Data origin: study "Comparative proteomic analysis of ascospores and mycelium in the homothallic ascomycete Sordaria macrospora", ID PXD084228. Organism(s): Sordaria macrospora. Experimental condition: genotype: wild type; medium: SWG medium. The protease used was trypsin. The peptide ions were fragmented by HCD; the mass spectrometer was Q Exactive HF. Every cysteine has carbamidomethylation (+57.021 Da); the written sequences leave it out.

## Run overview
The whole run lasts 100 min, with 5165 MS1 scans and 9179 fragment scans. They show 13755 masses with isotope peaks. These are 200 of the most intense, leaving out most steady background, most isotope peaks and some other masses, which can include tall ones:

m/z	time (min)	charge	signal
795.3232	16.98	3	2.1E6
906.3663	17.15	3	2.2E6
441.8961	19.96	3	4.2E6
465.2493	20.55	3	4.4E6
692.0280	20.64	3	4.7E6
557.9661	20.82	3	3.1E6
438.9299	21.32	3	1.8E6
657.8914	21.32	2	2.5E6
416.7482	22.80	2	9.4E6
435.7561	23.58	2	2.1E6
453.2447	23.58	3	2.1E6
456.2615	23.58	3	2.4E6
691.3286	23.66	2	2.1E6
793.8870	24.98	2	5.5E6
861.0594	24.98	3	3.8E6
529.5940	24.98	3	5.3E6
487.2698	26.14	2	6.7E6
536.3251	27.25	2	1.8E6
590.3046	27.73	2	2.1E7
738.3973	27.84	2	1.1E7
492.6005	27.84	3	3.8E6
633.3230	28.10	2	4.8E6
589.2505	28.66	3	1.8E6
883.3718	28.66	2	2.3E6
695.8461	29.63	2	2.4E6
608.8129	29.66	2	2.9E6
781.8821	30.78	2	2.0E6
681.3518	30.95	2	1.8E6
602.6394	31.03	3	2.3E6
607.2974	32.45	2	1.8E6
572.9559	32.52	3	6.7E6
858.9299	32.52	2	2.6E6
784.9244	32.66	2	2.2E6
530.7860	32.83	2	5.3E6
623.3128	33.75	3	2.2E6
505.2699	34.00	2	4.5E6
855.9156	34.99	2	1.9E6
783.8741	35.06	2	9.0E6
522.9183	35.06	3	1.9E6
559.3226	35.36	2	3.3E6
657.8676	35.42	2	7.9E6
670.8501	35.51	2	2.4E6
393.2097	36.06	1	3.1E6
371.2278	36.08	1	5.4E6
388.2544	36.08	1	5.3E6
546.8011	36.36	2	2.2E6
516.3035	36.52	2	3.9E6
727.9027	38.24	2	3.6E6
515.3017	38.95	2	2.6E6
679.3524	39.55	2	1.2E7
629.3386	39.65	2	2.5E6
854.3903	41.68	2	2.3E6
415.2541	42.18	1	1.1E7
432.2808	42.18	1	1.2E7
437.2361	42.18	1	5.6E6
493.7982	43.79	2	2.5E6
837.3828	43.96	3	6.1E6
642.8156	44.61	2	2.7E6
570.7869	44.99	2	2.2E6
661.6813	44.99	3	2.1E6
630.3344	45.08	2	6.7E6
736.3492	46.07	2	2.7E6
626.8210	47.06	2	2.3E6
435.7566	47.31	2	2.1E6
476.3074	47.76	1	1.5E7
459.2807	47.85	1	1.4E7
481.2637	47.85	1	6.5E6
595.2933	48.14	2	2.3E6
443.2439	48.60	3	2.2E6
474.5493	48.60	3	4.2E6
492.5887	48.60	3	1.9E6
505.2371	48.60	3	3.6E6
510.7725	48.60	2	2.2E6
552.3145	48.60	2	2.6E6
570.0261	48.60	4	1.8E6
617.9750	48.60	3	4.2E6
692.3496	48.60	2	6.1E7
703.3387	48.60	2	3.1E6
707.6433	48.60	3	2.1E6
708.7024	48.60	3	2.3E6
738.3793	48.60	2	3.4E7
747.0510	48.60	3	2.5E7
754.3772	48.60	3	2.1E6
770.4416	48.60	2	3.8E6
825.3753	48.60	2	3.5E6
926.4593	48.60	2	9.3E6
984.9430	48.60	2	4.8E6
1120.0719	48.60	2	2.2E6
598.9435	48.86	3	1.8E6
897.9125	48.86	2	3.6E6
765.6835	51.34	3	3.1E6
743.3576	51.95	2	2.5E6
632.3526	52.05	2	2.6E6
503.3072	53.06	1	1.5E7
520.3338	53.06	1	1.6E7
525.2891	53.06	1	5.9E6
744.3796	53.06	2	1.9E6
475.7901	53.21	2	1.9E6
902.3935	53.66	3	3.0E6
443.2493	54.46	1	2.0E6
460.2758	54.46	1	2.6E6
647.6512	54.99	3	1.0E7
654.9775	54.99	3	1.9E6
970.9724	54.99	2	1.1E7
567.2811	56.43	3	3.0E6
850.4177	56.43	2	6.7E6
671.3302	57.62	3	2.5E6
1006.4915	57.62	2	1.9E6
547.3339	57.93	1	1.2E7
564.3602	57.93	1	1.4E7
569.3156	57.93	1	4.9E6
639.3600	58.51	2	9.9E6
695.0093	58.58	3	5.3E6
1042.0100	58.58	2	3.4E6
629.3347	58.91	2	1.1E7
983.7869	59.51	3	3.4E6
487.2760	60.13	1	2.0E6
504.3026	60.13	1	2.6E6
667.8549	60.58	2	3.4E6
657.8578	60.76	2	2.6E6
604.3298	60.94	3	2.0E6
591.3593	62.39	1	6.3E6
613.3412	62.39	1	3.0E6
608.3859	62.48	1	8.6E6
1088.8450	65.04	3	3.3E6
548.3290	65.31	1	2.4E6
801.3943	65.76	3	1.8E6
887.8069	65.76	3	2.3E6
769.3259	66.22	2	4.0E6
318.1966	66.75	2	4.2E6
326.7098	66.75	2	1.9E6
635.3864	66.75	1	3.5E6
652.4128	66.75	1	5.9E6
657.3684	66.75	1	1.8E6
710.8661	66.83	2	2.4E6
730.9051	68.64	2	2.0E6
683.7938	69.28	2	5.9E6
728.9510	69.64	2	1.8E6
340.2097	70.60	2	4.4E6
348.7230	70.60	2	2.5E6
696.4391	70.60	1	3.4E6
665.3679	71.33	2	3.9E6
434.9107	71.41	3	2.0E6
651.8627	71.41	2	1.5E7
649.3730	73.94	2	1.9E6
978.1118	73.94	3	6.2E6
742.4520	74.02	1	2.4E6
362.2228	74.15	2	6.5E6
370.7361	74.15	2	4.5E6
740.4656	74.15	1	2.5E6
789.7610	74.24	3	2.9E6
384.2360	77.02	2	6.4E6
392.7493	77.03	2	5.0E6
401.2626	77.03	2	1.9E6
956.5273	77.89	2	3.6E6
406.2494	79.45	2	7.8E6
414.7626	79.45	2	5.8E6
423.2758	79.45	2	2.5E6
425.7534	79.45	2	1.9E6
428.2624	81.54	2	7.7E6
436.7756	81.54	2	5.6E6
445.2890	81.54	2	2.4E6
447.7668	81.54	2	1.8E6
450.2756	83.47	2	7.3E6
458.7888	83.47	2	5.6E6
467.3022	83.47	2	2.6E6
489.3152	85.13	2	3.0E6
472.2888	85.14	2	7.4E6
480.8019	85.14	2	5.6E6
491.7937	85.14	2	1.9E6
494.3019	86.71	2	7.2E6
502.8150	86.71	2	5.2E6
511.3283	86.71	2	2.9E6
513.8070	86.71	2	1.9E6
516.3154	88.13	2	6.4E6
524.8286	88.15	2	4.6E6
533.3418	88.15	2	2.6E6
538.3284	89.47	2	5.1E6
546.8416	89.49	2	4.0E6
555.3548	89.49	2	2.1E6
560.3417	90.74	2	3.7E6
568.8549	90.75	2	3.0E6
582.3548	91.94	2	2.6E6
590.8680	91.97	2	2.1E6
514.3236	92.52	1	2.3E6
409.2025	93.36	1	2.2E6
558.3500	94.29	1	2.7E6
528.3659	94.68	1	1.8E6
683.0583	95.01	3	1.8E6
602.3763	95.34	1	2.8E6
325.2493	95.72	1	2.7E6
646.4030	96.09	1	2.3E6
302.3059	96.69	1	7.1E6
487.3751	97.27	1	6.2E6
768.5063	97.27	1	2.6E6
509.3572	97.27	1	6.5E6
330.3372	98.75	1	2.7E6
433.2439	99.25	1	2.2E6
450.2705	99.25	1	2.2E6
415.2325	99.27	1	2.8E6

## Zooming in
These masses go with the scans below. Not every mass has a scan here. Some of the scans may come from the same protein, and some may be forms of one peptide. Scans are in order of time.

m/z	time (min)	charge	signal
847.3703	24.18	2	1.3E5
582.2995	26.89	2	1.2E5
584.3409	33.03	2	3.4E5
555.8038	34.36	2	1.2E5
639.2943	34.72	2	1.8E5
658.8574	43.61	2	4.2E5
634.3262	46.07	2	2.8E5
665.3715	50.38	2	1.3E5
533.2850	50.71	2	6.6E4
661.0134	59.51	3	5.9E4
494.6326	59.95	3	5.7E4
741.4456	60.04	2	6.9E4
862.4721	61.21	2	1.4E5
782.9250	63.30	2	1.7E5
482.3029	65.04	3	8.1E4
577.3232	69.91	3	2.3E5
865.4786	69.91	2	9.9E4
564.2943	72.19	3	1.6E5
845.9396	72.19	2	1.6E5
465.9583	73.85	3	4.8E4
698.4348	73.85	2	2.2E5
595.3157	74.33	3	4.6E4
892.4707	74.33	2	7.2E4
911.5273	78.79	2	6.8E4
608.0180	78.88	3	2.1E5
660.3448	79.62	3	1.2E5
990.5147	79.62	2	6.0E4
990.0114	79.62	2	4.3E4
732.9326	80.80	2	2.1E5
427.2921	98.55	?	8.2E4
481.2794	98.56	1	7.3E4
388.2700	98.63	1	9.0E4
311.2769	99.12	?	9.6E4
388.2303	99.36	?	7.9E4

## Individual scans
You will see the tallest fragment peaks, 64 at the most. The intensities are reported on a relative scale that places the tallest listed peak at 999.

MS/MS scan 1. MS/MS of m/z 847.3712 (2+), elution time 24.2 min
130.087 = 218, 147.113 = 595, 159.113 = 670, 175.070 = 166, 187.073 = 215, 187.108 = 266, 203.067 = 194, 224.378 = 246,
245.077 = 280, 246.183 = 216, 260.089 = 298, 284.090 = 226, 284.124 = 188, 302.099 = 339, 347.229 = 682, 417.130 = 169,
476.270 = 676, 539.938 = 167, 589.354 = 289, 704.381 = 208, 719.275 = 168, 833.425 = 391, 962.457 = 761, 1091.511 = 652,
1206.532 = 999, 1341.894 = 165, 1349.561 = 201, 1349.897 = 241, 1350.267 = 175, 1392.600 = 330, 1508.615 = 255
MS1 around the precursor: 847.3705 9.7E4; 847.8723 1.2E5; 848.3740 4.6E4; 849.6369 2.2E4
Peak identities: y(1) +K at 147.113; y(2) +V at 246.183; y(3) +T at 347.229; y(4) +E at 476.270; y(5) +I at 589.354; y(6) +D at 704.381; y(7) +E at 833.425; y(9) +EE at 1091.511; y(10) +D at 1206.532; y(12) +GE at 1392.600; b(2) +VS at 187.108; y(1)-NH3 at 130.087; b(3)-H2O at 284.124; a(2) at 159.113; internal SD-CO at 175.070; internal GE at 187.073; internal SD at 203.067; internal ED at 245.077; internal SDG at 260.089; internal DGE-H2O at 284.090; internal DGE at 302.099
Top candidate: VSDGEDEEEDIETVK
Chance of being right: 0.99

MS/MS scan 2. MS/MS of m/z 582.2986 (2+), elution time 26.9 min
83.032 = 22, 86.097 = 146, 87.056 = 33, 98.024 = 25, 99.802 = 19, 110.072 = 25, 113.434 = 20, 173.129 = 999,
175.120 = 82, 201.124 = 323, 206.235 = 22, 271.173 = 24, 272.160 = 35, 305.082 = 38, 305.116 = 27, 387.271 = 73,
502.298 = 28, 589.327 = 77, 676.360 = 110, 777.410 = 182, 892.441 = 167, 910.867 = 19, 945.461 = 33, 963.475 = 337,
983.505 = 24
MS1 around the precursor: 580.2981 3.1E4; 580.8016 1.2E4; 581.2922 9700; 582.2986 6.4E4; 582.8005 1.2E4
Peak identities: y(1) +R at 175.120; y(3) +VL at 387.271; y(4) +D at 502.298; y(5) +S at 589.327; y(6) +S at 676.360; y(7) +T at 777.410; y(8) +D at 892.441; y(9) +A at 963.475; b(2) +SL at 201.124; b(3) +A at 272.160; y(2)-NH3 at 271.173; y(9)-H2O at 945.461; a(2) at 173.129; imm(L/I) at 86.097
Top candidate: SLADTSSDVLR
Chance of being right: 0.99

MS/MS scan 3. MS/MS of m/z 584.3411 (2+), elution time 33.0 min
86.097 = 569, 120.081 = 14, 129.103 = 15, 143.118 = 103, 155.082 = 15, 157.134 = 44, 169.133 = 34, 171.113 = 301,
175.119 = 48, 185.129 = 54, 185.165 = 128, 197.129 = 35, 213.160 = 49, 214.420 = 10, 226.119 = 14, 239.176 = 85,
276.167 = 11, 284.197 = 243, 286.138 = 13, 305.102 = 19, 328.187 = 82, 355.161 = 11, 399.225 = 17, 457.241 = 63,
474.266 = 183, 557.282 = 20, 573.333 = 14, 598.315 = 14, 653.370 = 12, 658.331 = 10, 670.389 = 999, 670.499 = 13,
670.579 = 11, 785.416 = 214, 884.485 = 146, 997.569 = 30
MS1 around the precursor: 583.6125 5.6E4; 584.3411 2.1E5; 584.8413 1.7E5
Peak identities: y(1) +R at 175.119; y(2) +T at 276.167; y(4) +PT at 474.266; y(5) +V at 573.333; y(6) +P at 670.389; y(7) +D at 785.416; y(8) +V at 884.485; y(9) +I at 997.569; b(2) +VA at 171.113; b(3) +I at 284.197; y(4)-NH3 at 457.241; a(2) at 143.118; internal AI-CO at 157.134; internal PV-CO at 169.133; internal AI at 185.129; internal IV-CO at 185.165; internal PV at 197.129; internal IV at 213.160; internal IVD at 328.187; internal AIVD at 399.225; imm(L/I) at 86.097
Top candidate: VAIVDPVPTTR
Chance of being right: 0.99

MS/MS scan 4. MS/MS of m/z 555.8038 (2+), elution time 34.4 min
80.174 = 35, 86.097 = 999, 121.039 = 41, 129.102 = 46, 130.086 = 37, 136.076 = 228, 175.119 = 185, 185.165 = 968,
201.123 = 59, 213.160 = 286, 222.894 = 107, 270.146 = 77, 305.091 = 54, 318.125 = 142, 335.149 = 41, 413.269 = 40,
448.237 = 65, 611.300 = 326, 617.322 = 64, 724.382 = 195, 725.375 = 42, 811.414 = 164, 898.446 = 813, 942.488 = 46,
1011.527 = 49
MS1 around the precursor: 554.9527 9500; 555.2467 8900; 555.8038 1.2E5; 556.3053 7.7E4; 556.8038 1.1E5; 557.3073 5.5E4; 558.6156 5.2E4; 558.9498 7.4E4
Peak identities: y(1) +R at 175.119; y(2) +C at 335.149; y(3) +I at 448.237; y(4) +Y at 611.300; y(5) +L at 724.382; y(6) +S at 811.414; y(7) +S at 898.446; y(8) +L at 1011.527; b(2) +VL at 213.160; y(2)-NH3 at 318.125; a(2) at 185.165; internal LS at 201.123; imm(L/I) at 86.097; imm(Y) at 136.076
Top candidate: VLSSLYICR
Chance of being right: 0.99

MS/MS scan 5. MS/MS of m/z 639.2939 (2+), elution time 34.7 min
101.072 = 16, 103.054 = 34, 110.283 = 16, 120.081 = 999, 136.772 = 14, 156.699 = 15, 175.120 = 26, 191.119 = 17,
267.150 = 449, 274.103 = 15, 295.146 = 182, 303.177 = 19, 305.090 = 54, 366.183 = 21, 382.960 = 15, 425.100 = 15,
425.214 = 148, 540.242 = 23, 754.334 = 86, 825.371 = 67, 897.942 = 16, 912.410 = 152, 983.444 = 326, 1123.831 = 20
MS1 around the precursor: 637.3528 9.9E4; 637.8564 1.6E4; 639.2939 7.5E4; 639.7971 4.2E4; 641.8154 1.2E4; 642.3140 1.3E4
Peak identities: y(1) +R at 175.120; y(3) +YS at 425.214; y(4) +D at 540.242; y(6) +DV at 754.334; y(7) +A at 825.371; y(8) +S at 912.410; y(9) +A at 983.444; b(2) +FF at 295.146; b(3) +A at 366.183; a(2) at 267.150; internal SAD at 274.103; imm(F) at 120.081
Top candidate: FFASADVDYSR
Chance of being right: 0.99

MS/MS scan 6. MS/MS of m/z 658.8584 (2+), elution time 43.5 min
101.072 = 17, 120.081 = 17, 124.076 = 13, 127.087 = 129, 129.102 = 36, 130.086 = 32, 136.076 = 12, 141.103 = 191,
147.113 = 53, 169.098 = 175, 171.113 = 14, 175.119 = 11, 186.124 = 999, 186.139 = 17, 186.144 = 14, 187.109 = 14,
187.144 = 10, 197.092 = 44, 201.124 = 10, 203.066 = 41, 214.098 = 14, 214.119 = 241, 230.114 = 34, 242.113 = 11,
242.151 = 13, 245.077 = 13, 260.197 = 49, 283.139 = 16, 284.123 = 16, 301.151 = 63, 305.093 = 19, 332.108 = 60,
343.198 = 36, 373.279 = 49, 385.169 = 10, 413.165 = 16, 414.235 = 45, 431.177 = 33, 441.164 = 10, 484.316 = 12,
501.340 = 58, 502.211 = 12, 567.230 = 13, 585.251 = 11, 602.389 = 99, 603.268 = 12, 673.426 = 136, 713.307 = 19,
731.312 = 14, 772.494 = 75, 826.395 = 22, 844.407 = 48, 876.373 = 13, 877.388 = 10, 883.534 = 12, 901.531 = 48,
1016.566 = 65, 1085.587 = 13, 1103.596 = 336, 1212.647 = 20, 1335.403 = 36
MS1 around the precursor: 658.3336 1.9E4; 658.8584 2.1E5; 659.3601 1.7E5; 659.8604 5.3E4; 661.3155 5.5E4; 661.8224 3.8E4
Peak identities: y(1) +K at 147.113; y(2) +L at 260.197; y(3) +L at 373.279; y(4) +Q at 501.340; y(5) +T at 602.389; y(6) +A at 673.426; y(7) +V at 772.494; y(8) +E at 901.531; y(9) +D at 1016.566; y(10) +S at 1103.596; b(2) +NV at 214.119; b(3) +S at 301.151; y(1)-H2O at 129.102; y(1)-NH3 at 130.086; y(4)-NH3 at 484.316; y(8)-H2O at 883.534; y(10)-H2O at 1085.587; b(2)-NH3 at 197.092; b(3)-H2O at 283.139; b(3)-NH3 at 284.123; a(2) at 186.124; internal VS-H2O at 169.098; internal VA at 171.113; internal VS at 187.109; internal SD at 203.066; internal TQ at 230.114; internal QL at 242.151; internal DE at 245.077; internal SDE at 332.108; internal TQL at 343.198; internal ATQL at 414.235; internal VSDE at 431.177; imm(Q) at 101.072
Top candidate: NVSDEVATQLLK
Chance of being right: 0.99

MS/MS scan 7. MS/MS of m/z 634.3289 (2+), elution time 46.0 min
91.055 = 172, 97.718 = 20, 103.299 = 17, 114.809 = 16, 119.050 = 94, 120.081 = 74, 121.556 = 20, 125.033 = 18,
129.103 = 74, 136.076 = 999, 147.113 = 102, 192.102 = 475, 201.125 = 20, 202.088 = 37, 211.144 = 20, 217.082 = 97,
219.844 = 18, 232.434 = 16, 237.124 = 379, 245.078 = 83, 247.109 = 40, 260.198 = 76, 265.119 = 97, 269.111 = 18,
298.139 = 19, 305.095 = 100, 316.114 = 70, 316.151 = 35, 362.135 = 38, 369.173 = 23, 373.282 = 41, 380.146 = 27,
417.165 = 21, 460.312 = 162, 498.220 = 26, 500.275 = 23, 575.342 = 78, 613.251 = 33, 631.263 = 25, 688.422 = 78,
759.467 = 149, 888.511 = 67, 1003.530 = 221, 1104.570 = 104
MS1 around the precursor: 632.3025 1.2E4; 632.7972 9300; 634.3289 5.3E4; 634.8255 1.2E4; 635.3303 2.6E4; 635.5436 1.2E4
Peak identities: y(1) +K at 147.113; y(2) +I at 260.198; y(3) +L at 373.282; y(4) +S at 460.312; y(5) +D at 575.342; y(6) +L at 688.422; y(7) +A at 759.467; y(8) +E at 888.511; y(9) +D at 1003.530; y(10) +T at 1104.570; b(2) +YT at 265.119; b(3) +D at 380.146; y(1)-H2O at 129.103; b(2)-H2O at 247.109; b(3)-H2O at 362.135; a(2) at 237.124; internal SL at 201.125; internal TD at 217.082; internal DE at 245.078; internal LDS-H2O at 298.139; internal DEA at 316.114; internal LDS at 316.151; internal TDEA at 417.165; imm(Y) at 136.076
Top candidate: YTDEALDSLIK
Chance of being right: 0.99

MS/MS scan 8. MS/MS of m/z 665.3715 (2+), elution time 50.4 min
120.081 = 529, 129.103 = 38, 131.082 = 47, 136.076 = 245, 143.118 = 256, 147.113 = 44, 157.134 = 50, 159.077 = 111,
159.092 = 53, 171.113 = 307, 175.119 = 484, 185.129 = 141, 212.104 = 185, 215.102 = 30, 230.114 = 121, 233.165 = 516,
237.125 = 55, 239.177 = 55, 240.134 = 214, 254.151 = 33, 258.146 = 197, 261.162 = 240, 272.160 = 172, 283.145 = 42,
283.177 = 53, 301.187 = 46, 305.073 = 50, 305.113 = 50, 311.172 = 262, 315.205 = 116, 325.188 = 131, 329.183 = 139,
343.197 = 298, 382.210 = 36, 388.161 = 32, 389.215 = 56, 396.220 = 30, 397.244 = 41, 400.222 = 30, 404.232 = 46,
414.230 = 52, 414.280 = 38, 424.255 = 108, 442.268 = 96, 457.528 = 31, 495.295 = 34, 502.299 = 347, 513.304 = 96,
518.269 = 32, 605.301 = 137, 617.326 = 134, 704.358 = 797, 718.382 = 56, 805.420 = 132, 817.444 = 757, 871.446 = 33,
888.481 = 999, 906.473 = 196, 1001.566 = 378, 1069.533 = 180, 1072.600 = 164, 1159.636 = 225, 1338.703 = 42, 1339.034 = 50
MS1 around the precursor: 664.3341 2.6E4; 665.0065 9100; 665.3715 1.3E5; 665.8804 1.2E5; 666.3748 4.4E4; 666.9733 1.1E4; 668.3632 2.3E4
Peak identities: y(1) +R at 175.119; y(3) +VD at 389.215; y(4) +I at 502.299; y(5) +D at 617.326; y(6) +S at 704.358; y(7) +I at 817.444; y(8) +A at 888.481; y(9) +L at 1001.566; y(10) +A at 1072.600; y(11) +S at 1159.636; b(2) +VA at 171.113; b(3) +S at 258.146; b(4) +A at 329.183; b(5) +L at 442.268; b(6) +A at 513.304; y(7)-H2O^2+ at 400.222; y(8)-NH3 at 871.446; b(3)-H2O at 240.134; b(4)-H2O at 311.172; b(5)-H2O at 424.255; b(6)-H2O at 495.295; a(2) at 143.118; a(4) at 301.187; internal AS-CO at 131.082; internal AL-CO at 157.134; internal AS at 159.077; internal AL at 185.129; internal ASA-H2O at 212.104; internal VD at 215.102; internal ASA at 230.114; internal SAL-H2O at 254.151; internal SAL at 272.160; internal ASAL at 343.197
Top candidate: VASALAISDIVDR
Chance of being right: 0.99

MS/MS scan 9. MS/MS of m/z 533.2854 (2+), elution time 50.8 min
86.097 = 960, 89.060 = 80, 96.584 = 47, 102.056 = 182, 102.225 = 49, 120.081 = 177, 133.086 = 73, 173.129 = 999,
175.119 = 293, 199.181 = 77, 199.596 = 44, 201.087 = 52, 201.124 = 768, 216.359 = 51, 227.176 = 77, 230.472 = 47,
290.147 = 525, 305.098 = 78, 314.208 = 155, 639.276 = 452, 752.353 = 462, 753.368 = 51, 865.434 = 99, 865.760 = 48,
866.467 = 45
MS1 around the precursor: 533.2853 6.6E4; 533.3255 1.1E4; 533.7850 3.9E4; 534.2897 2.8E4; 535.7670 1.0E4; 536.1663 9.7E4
Peak identities: y(1) +R at 175.119; y(2) +D at 290.147; y(5) +SFD at 639.276; y(6) +L at 752.353; y(7) +L at 865.434; b(2) +SL at 201.124; b(3) +L at 314.208; a(2) at 173.129; internal LL-CO at 199.181; internal LL at 227.176; imm(L/I) at 86.097; imm(F) at 120.081
Top candidate: SLLLSFDDR
Chance of being right: 0.99

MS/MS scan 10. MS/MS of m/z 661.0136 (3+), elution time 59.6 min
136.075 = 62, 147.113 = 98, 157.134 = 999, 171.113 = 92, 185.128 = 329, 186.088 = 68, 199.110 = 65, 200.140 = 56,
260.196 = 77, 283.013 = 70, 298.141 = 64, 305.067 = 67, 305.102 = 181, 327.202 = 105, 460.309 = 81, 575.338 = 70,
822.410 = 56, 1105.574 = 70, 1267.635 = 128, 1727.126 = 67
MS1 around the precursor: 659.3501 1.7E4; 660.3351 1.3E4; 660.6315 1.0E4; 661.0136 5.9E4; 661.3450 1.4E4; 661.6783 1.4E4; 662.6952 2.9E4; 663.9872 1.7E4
Peak identities: y(1) +K at 147.113; y(2) +I at 260.196; y(4) +SL at 460.309; y(5) +D at 575.338; y(11) at 1267.635; b(2) +AL at 185.128; a(2) at 157.134; internal PTK at 327.202; imm(Y) at 136.075
Top candidate: ALSDPTKYTDEALDSLIK picked at isotope +1
Chance of being right: 0.90

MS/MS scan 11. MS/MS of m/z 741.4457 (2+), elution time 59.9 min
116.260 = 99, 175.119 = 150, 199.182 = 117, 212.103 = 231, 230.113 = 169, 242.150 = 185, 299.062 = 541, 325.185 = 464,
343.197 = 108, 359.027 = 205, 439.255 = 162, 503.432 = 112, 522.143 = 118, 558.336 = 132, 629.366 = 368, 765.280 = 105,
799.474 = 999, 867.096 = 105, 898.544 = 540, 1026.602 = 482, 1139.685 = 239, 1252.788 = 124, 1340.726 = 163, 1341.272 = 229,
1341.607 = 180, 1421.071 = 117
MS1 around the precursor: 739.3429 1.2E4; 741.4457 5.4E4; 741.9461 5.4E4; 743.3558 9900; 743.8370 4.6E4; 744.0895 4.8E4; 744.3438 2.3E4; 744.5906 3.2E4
Peak identities: y(1) +R at 175.119; y(5) at 558.336; y(6) +A at 629.366; y(8) +GI at 799.474; y(9) +V at 898.544; y(10) +Q at 1026.602; y(11) +L at 1139.685; y(12) +L at 1252.788; b(2) +QT at 230.113; b(3) +L at 343.197; b(2)-H2O at 212.103; b(3)-H2O at 325.185; b(4)-NH3 at 439.255; internal LQ at 242.150
Top candidate: QTLLQVGIAGVNLR
Chance of being right: 0.99

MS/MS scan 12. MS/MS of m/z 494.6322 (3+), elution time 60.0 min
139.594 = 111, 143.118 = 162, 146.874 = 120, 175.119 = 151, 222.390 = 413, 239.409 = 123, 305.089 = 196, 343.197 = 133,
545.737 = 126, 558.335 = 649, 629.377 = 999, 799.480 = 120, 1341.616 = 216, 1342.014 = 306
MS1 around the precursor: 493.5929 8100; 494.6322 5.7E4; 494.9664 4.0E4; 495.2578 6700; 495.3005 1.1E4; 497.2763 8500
Same neutral mass as scan 11, in a different charge state and at about the same time. The peaks in common include that scan's b(3), y(1), y(5), y(6) and y(8).
Peak identities: y(1) +R at 175.119; y(5) at 558.335; y(6) +A at 629.377; y(8) +GI at 799.480; b(3) +QTL at 343.197
Top candidate: QTLLQVGIAGVNLR
Chance of being right: 0.90

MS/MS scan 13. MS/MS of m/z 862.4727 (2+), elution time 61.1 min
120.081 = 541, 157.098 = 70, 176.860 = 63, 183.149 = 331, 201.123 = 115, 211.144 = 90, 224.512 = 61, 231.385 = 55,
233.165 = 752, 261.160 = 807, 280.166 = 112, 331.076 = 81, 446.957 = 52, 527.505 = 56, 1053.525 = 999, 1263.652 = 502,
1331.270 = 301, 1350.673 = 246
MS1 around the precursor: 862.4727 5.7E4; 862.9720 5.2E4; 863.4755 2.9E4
Peak identities: y(11) at 1053.525; y(13) +PL at 1263.652; y(14) +S at 1350.673; b(2) +FL at 261.160; y(2)-NH3 at 201.123; a(2) at 233.165; internal PL-CO at 183.149; internal PL at 211.144; imm(F) at 120.081
Top candidate: FLLSPLPSSSSAFATAK
Chance of being right: 0.90

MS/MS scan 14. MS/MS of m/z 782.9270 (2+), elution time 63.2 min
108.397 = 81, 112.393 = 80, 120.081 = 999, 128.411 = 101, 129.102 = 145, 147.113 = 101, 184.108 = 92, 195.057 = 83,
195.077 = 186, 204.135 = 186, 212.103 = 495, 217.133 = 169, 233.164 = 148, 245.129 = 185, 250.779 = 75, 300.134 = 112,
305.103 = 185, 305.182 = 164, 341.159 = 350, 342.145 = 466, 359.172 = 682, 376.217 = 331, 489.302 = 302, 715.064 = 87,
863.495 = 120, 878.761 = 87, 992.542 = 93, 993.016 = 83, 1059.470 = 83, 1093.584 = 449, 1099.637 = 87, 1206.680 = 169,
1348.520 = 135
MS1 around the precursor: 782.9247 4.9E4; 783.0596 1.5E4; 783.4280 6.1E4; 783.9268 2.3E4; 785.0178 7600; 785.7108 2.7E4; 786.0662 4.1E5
Peak identities: y(1) +K at 147.113; y(2) +G at 204.135; y(3) +T at 305.182; y(4) +A at 376.217; y(5) +L at 489.302; y(8) +NFI at 863.495; y(9) +E at 992.542; y(10) +T at 1093.584; y(11) +I at 1206.680; b(2) +NP at 212.103; b(3) +F at 359.172; y(1)-H2O at 129.102; b(2)-NH3 at 195.077; b(3)-H2O at 341.159; b(3)-NH3 at 342.145; a(2) at 184.108; internal PF-CO at 217.133; internal PF at 245.129; imm(F) at 120.081
Top candidate: NPFITENFILATGK
Chance of being right: 0.99

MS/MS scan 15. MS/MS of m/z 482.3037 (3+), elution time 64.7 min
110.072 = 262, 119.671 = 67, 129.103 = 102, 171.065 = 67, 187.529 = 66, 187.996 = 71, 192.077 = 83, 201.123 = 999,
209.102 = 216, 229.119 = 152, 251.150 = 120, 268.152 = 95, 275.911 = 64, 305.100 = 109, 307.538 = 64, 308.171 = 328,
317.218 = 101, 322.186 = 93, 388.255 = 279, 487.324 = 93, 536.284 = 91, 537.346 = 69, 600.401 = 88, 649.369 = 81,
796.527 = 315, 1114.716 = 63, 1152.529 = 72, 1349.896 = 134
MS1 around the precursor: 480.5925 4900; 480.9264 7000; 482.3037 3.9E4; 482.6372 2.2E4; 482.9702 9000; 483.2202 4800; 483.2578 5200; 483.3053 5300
Peak identities: y(3) +GLK at 317.218; y(4) +A at 388.255; y(5) +V at 487.324; y(6) +L at 600.401; y(8) +PV at 796.527; b(2) +DL at 229.119; b(5) +VAH at 536.284; b(6) +L at 649.369; y(1)-H2O at 129.103; a(2) at 201.123; internal AH at 209.102; internal HL at 251.150; internal VAH at 308.171; internal AHL at 322.186; imm(H) at 110.072
Top candidate: DLVAHLPVLVAGLK
Chance of being right: 0.99

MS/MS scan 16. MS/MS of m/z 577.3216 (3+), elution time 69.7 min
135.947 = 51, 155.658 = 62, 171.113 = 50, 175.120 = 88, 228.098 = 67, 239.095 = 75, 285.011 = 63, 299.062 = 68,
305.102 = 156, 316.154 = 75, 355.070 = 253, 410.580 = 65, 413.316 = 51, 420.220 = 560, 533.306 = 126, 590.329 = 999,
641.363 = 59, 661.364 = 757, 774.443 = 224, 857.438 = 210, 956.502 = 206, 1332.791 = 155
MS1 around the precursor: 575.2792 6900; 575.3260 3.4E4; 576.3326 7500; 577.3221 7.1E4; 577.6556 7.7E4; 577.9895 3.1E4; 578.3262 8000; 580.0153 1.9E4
Peak identities: y(1) +R at 175.120; y(4) +GTS at 420.220; y(5) +L at 533.306; y(6) +G at 590.329; y(7) +A at 661.364; y(8) +L at 774.443; b(2) +LG at 171.113; b(7) at 641.363; b(9) +SE at 857.438; b(10) +V at 956.502
Top candidate: LGSAQALSEVLAGLGTSR
Chance of being right: 0.99

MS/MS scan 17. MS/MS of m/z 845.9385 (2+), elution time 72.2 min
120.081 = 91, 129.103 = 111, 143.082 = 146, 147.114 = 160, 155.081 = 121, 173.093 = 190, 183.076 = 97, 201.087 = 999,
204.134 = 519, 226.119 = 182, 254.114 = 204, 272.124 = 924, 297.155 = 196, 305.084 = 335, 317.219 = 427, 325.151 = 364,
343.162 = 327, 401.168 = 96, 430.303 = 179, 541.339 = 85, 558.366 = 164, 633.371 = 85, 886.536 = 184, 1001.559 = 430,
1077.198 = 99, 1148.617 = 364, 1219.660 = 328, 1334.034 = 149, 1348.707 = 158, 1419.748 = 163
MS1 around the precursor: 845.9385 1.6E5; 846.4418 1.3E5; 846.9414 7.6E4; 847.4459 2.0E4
Peak identities: y(1) +K at 147.114; y(2) +G at 204.134; y(3) +L at 317.219; y(4) +I at 430.303; y(5) +Q at 558.366; y(8) +SLQ at 886.536; y(9) +D at 1001.559; y(11) +AF at 1219.660; y(12) +E at 1348.707; y(13) +A at 1419.748; b(2) +EA at 201.087; b(3) +A at 272.124; b(4) +A at 343.162; y(1)-H2O at 129.103; y(5)-NH3 at 541.339; b(2)-H2O at 183.076; b(3)-H2O at 254.114; b(4)-H2O at 325.151; a(2) at 173.093; internal AA at 143.082; imm(F) at 120.081
Top candidate: EAAAEAFDSLQQILGK
Chance of being right: 0.99

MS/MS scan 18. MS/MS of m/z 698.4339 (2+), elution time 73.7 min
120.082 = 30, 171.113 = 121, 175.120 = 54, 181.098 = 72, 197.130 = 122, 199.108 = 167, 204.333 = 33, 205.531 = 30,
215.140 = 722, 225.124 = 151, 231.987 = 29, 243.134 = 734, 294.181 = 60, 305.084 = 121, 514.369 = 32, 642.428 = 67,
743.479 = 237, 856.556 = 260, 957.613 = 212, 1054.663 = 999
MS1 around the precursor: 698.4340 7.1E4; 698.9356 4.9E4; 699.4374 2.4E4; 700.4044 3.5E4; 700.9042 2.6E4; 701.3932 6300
Peak identities: y(1) +R at 175.120; y(4) +LII at 514.369; y(5) +Q at 642.428; y(6) +T at 743.479; y(7) +L at 856.556; y(8) +T at 957.613; y(9) +P at 1054.663; b(2) +EL at 243.134; b(2)-H2O at 225.124; a(2) at 215.140; internal PT-CO at 171.113; internal PT-H2O at 181.098; internal VP at 197.130; internal PT at 199.108
Top candidate: ELVPTLTQLIIR
Chance of being right: 0.99

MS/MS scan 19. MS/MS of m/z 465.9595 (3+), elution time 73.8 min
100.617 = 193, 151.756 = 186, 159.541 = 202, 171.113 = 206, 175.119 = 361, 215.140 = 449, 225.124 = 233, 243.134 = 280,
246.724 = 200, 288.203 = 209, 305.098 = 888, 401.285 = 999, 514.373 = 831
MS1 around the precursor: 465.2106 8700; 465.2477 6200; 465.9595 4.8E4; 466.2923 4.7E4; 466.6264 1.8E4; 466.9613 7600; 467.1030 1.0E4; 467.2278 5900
Same neutral mass as scan 18, at another charge and at about the same time. The peaks in common include that scan's b(2), y(1) and y(4).
Peak identities: y(1) +R at 175.119; y(2) +I at 288.203; y(3) +I at 401.285; y(4) +L at 514.373; b(2) +EL at 243.134; b(2)-H2O at 225.124; a(2) at 215.140
Top candidate: ELVPTLTQLIIR
Chance of being right: 0.90

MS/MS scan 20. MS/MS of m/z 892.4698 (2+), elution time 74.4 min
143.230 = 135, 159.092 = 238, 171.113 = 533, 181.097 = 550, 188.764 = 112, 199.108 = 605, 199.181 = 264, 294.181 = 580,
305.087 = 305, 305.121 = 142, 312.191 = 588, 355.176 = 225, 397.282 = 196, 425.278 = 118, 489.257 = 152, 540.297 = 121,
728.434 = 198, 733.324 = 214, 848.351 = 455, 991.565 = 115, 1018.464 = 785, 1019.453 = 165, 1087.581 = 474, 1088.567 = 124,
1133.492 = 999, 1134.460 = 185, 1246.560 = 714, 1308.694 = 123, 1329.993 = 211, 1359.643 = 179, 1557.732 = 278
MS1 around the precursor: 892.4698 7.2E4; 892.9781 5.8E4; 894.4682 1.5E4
Peak identities: y(3) +QWR at 489.257; y(5) +ED at 733.324; y(6) +D at 848.351; y(8) +GL at 1018.464; y(9) +D at 1133.492; y(10) +L at 1246.560; y(11) +L at 1359.643; y(13) +PT at 1557.732; b(4) at 425.278; a(2) at 199.181; a(4) at 397.282; internal GL at 171.113; internal PT-H2O at 181.097; internal PT at 199.108; internal LPT-H2O at 294.181; internal LPT at 312.191; internal PTLLD at 540.297; imm(W) at 159.092
Top candidate: ILPTLLDGLDEDQWR
Chance of being right: 0.99

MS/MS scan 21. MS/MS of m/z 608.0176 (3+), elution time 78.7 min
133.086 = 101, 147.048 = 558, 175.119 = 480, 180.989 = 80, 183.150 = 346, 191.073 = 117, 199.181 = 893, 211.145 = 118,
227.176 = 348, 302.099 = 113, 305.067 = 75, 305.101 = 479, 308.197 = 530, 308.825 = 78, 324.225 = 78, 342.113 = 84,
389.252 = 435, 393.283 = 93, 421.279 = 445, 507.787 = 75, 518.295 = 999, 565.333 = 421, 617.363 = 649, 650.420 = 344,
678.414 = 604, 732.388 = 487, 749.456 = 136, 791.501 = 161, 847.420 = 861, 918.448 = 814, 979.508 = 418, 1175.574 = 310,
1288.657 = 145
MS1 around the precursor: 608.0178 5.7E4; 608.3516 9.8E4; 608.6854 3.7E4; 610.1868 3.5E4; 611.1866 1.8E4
Peak identities: y(1) +R at 175.119; y(3) +TI at 389.252; y(4) +E at 518.295; y(5) +V at 617.363; y(6) +D at 732.388; y(7) +D at 847.420; y(8) +A at 918.448; y(11) +SGL at 1175.574; y(12) +L at 1288.657; b(2) +II at 227.176; b(3) +P at 324.225; b(4) +P at 421.279; b(8) at 791.501; a(2) at 199.181; a(4) at 393.283; internal IP-CO at 183.150; internal IP at 211.145; internal ADD at 302.099; internal IPP at 308.197; internal PPILSG at 565.333
Top candidate: IIPPILSGLADDVETIR
Chance of being right: 0.99

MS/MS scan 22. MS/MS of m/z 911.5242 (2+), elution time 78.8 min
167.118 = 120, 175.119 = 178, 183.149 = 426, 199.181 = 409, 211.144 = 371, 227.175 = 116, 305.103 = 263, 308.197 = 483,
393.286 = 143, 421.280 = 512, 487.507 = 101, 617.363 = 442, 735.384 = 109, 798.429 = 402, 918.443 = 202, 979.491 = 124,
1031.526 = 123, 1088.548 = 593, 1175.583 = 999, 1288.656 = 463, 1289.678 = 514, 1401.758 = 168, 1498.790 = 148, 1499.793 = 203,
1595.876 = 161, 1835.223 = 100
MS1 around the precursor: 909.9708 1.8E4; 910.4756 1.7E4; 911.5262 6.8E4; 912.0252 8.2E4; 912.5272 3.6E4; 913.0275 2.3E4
Same neutral mass as scan 21, in a different charge state and at about the same time. The peaks in common include scan 21's b(2), b(4), y(1), y(5), y(8), y(11) and y(12).
Peak identities: y(1) +R at 175.119; y(5) at 617.363; y(8) +ADD at 918.443; y(9) +L at 1031.526; y(10) +G at 1088.548; y(11) +S at 1175.583; y(12) +L at 1288.656; y(13) +I at 1401.758; y(14) +P at 1498.790; y(15) +P at 1595.876; y(15)^2+ at 798.429; b(2) +II at 227.175; b(4) +PP at 421.280; a(2) at 199.181; a(4) at 393.286; internal IP-CO at 183.149; internal IP at 211.144; internal IPP at 308.197; y(14) M+1 at 1499.793
Top candidate: IIPPILSGLADDVETIR
Chance of being right: 0.99

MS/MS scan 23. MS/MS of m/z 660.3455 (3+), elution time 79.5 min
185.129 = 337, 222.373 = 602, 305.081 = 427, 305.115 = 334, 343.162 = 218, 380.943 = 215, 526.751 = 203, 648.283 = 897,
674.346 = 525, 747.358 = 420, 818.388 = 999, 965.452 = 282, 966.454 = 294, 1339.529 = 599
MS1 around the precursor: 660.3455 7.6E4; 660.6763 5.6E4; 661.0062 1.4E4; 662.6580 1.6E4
Peak identities: y(6) at 648.283; y(7) +V at 747.358; y(8) +A at 818.388; y(9) +F at 965.452; b(2) +LA at 185.129; b(7) at 674.346; internal AAEA at 343.162; y(9) M+1 at 966.454
Top candidate: LAAEAAFVQLFAVADEEGK
Chance of being right: 0.90

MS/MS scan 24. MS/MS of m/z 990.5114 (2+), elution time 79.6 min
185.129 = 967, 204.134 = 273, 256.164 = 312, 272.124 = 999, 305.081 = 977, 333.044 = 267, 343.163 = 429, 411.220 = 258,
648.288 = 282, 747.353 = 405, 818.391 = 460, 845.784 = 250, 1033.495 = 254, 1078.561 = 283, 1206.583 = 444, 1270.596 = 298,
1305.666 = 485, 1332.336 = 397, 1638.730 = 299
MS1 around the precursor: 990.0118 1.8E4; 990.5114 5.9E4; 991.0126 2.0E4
Peak identities: y(2) +GK at 204.134; y(6) at 648.288; y(7) +V at 747.353; y(8) +A at 818.391; y(10) +LF at 1078.561; y(11) +Q at 1206.583; y(12) +V at 1305.666; b(2) +LA at 185.129; b(3) +A at 256.164; internal AAE at 272.124; internal AAEA at 343.163
Top candidate: LAAEAAFVQLFAVADEEGK picked at isotope +1
Chance of being right: 0.99

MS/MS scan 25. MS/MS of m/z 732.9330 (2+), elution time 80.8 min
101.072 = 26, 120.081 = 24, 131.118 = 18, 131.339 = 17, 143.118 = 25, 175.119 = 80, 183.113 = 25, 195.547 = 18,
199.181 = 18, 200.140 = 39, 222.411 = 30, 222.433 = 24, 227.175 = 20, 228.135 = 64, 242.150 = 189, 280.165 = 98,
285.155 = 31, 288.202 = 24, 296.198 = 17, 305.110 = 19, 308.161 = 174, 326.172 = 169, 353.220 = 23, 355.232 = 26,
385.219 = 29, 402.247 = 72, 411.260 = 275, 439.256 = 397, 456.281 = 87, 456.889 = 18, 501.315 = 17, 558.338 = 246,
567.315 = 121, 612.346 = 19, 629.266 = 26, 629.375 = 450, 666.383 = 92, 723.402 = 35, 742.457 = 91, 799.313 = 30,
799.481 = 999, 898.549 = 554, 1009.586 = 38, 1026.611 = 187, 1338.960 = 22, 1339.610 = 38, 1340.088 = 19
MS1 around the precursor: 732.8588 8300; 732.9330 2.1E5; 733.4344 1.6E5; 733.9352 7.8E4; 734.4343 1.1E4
Against scan 12, the neutral mass is about 17.02 Da lighter. Recurring here: scan 12's y(1), y(5), y(6) and y(8). Moved by the same mass: scan 12's b(3) to 326.172.
Peak identities: y(1) +R at 175.119; y(2) +L at 288.202; y(3) +N at 402.247; y(4) +V at 501.315; y(5) +G at 558.338; y(6) +A at 629.375; y(7) +I at 742.457; y(8) +G at 799.481; y(9) +V at 898.549; y(10) +Q at 1026.611; b(3) +[-17.0265]-QTL at 326.172; b(4) +L at 439.256; b(5) +Q at 567.315; b(6) +V at 666.383; b(7) +G at 723.402; y(3)-NH3 at 385.219; y(6)-NH3 at 612.346; y(10)-NH3 at 1009.586; b(3)-H2O at 308.161; a(4) at 411.260; internal LL-CO at 199.181; internal QV-CO at 200.140; internal LL at 227.175; internal QV at 228.135; internal LQ at 242.150; internal QVG at 285.155; internal LLQ at 355.232; internal TLLQ at 456.281; imm(Q) at 101.072
Top candidate: [-17.0265]-QTLLQVGIAGVNLR
Chance of being right: 0.99

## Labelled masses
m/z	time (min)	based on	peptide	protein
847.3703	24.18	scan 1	VSDGEDEEEDIETVK	eIF-2-alpha kinase activator GCN1 (A0A8S8ZWV6)
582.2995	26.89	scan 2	SLADTSSDVLR	eIF-2-alpha kinase activator GCN1 (A0A8S8ZWV6)
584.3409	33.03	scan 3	VAIVDPVPTTR	eIF-2-alpha kinase activator GCN1 (A0A8S8ZWV6)
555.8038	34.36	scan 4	VLSSLYICR	eIF-2-alpha kinase activator GCN1 (A0A8S8ZWV6)
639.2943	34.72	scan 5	FFASADVDYSR	eIF-2-alpha kinase activator GCN1 (A0A8S8ZWV6)
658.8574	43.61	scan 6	NVSDEVATQLLK	eIF-2-alpha kinase activator GCN1 (A0A8S8ZWV6)
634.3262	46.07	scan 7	YTDEALDSLIK	eIF-2-alpha kinase activator GCN1 (A0A8S8ZWV6)
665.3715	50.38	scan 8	VASALAISDIVDR	eIF-2-alpha kinase activator GCN1 (A0A8S8ZWV6)
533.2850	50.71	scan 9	SLLLSFDDR	eIF-2-alpha kinase activator GCN1 (A0A8S8ZWV6)
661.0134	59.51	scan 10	ALSDPTKYTDEALDSLIK picked at isotope +1	eIF-2-alpha kinase activator GCN1 (A0A8S8ZWV6)
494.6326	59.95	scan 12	QTLLQVGIAGVNLR	eIF-2-alpha kinase activator GCN1 (A0A8S8ZWV6)
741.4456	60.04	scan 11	QTLLQVGIAGVNLR	eIF-2-alpha kinase activator GCN1 (A0A8S8ZWV6)
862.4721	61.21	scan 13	FLLSPLPSSSSAFATAK	eIF-2-alpha kinase activator GCN1 (A0A8S8ZWV6)
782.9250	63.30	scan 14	NPFITENFILATGK	eIF-2-alpha kinase activator GCN1 (A0A8S8ZWV6)
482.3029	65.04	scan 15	DLVAHLPVLVAGLK	eIF-2-alpha kinase activator GCN1 (A0A8S8ZWV6)
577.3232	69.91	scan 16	LGSAQALSEVLAGLGTSR	eIF-2-alpha kinase activator GCN1 (A0A8S8ZWV6)
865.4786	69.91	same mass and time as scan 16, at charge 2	LGSAQALSEVLAGLGTSR	eIF-2-alpha kinase activator GCN1 (A0A8S8ZWV6)
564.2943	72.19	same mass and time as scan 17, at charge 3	EAAAEAFDSLQQILGK	eIF-2-alpha kinase activator GCN1 (A0A8S8ZWV6)
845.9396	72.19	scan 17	EAAAEAFDSLQQILGK	eIF-2-alpha kinase activator GCN1 (A0A8S8ZWV6)
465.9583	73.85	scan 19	ELVPTLTQLIIR	eIF-2-alpha kinase activator GCN1 (A0A8S8ZWV6)
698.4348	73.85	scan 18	ELVPTLTQLIIR	eIF-2-alpha kinase activator GCN1 (A0A8S8ZWV6)
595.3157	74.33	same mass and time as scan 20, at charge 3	ILPTLLDGLDEDQWR	eIF-2-alpha kinase activator GCN1 (A0A8S8ZWV6)
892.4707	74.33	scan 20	ILPTLLDGLDEDQWR	eIF-2-alpha kinase activator GCN1 (A0A8S8ZWV6)
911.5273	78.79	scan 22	IIPPILSGLADDVETIR	eIF-2-alpha kinase activator GCN1 (A0A8S8ZWV6)
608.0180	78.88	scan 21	IIPPILSGLADDVETIR	eIF-2-alpha kinase activator GCN1 (A0A8S8ZWV6)
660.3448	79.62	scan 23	LAAEAAFVQLFAVADEEGK	eIF-2-alpha kinase activator GCN1 (A0A8S8ZWV6)
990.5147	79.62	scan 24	LAAEAAFVQLFAVADEEGK picked at isotope +1	eIF-2-alpha kinase activator GCN1 (A0A8S8ZWV6)
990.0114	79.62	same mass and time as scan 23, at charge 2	LAAEAAFVQLFAVADEEGK	eIF-2-alpha kinase activator GCN1 (A0A8S8ZWV6)
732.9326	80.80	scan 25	[-17.0265]-QTLLQVGIAGVNLR	eIF-2-alpha kinase activator GCN1 (A0A8S8ZWV6)
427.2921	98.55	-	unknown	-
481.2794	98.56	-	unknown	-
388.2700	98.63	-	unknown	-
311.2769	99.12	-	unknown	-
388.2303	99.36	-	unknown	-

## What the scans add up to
- Scans 1, 2, 3, 4, 5, 6, 7, 8, 9, 10, 11, 12, 13, 14, 15, 16, 17, 18, 19, 20, 21, 22, 23, 24 and 25: 20 peptides of eIF-2-alpha kinase activator GCN1 (SMACR_07644, A0A8S8ZWV6). These scans cover residues 1493-1507, 1579-1596, 1644-1668, 1708-1725, 1770-1786, 1843-1857, 1875-1883, 1910-1921, 2013-2028, 2173-2183, 2191-2199, 2232-2245, 2273-2285, 2346-2356, 2448-2459, 2507-2537 and 2604-2622 of its 2703 residues.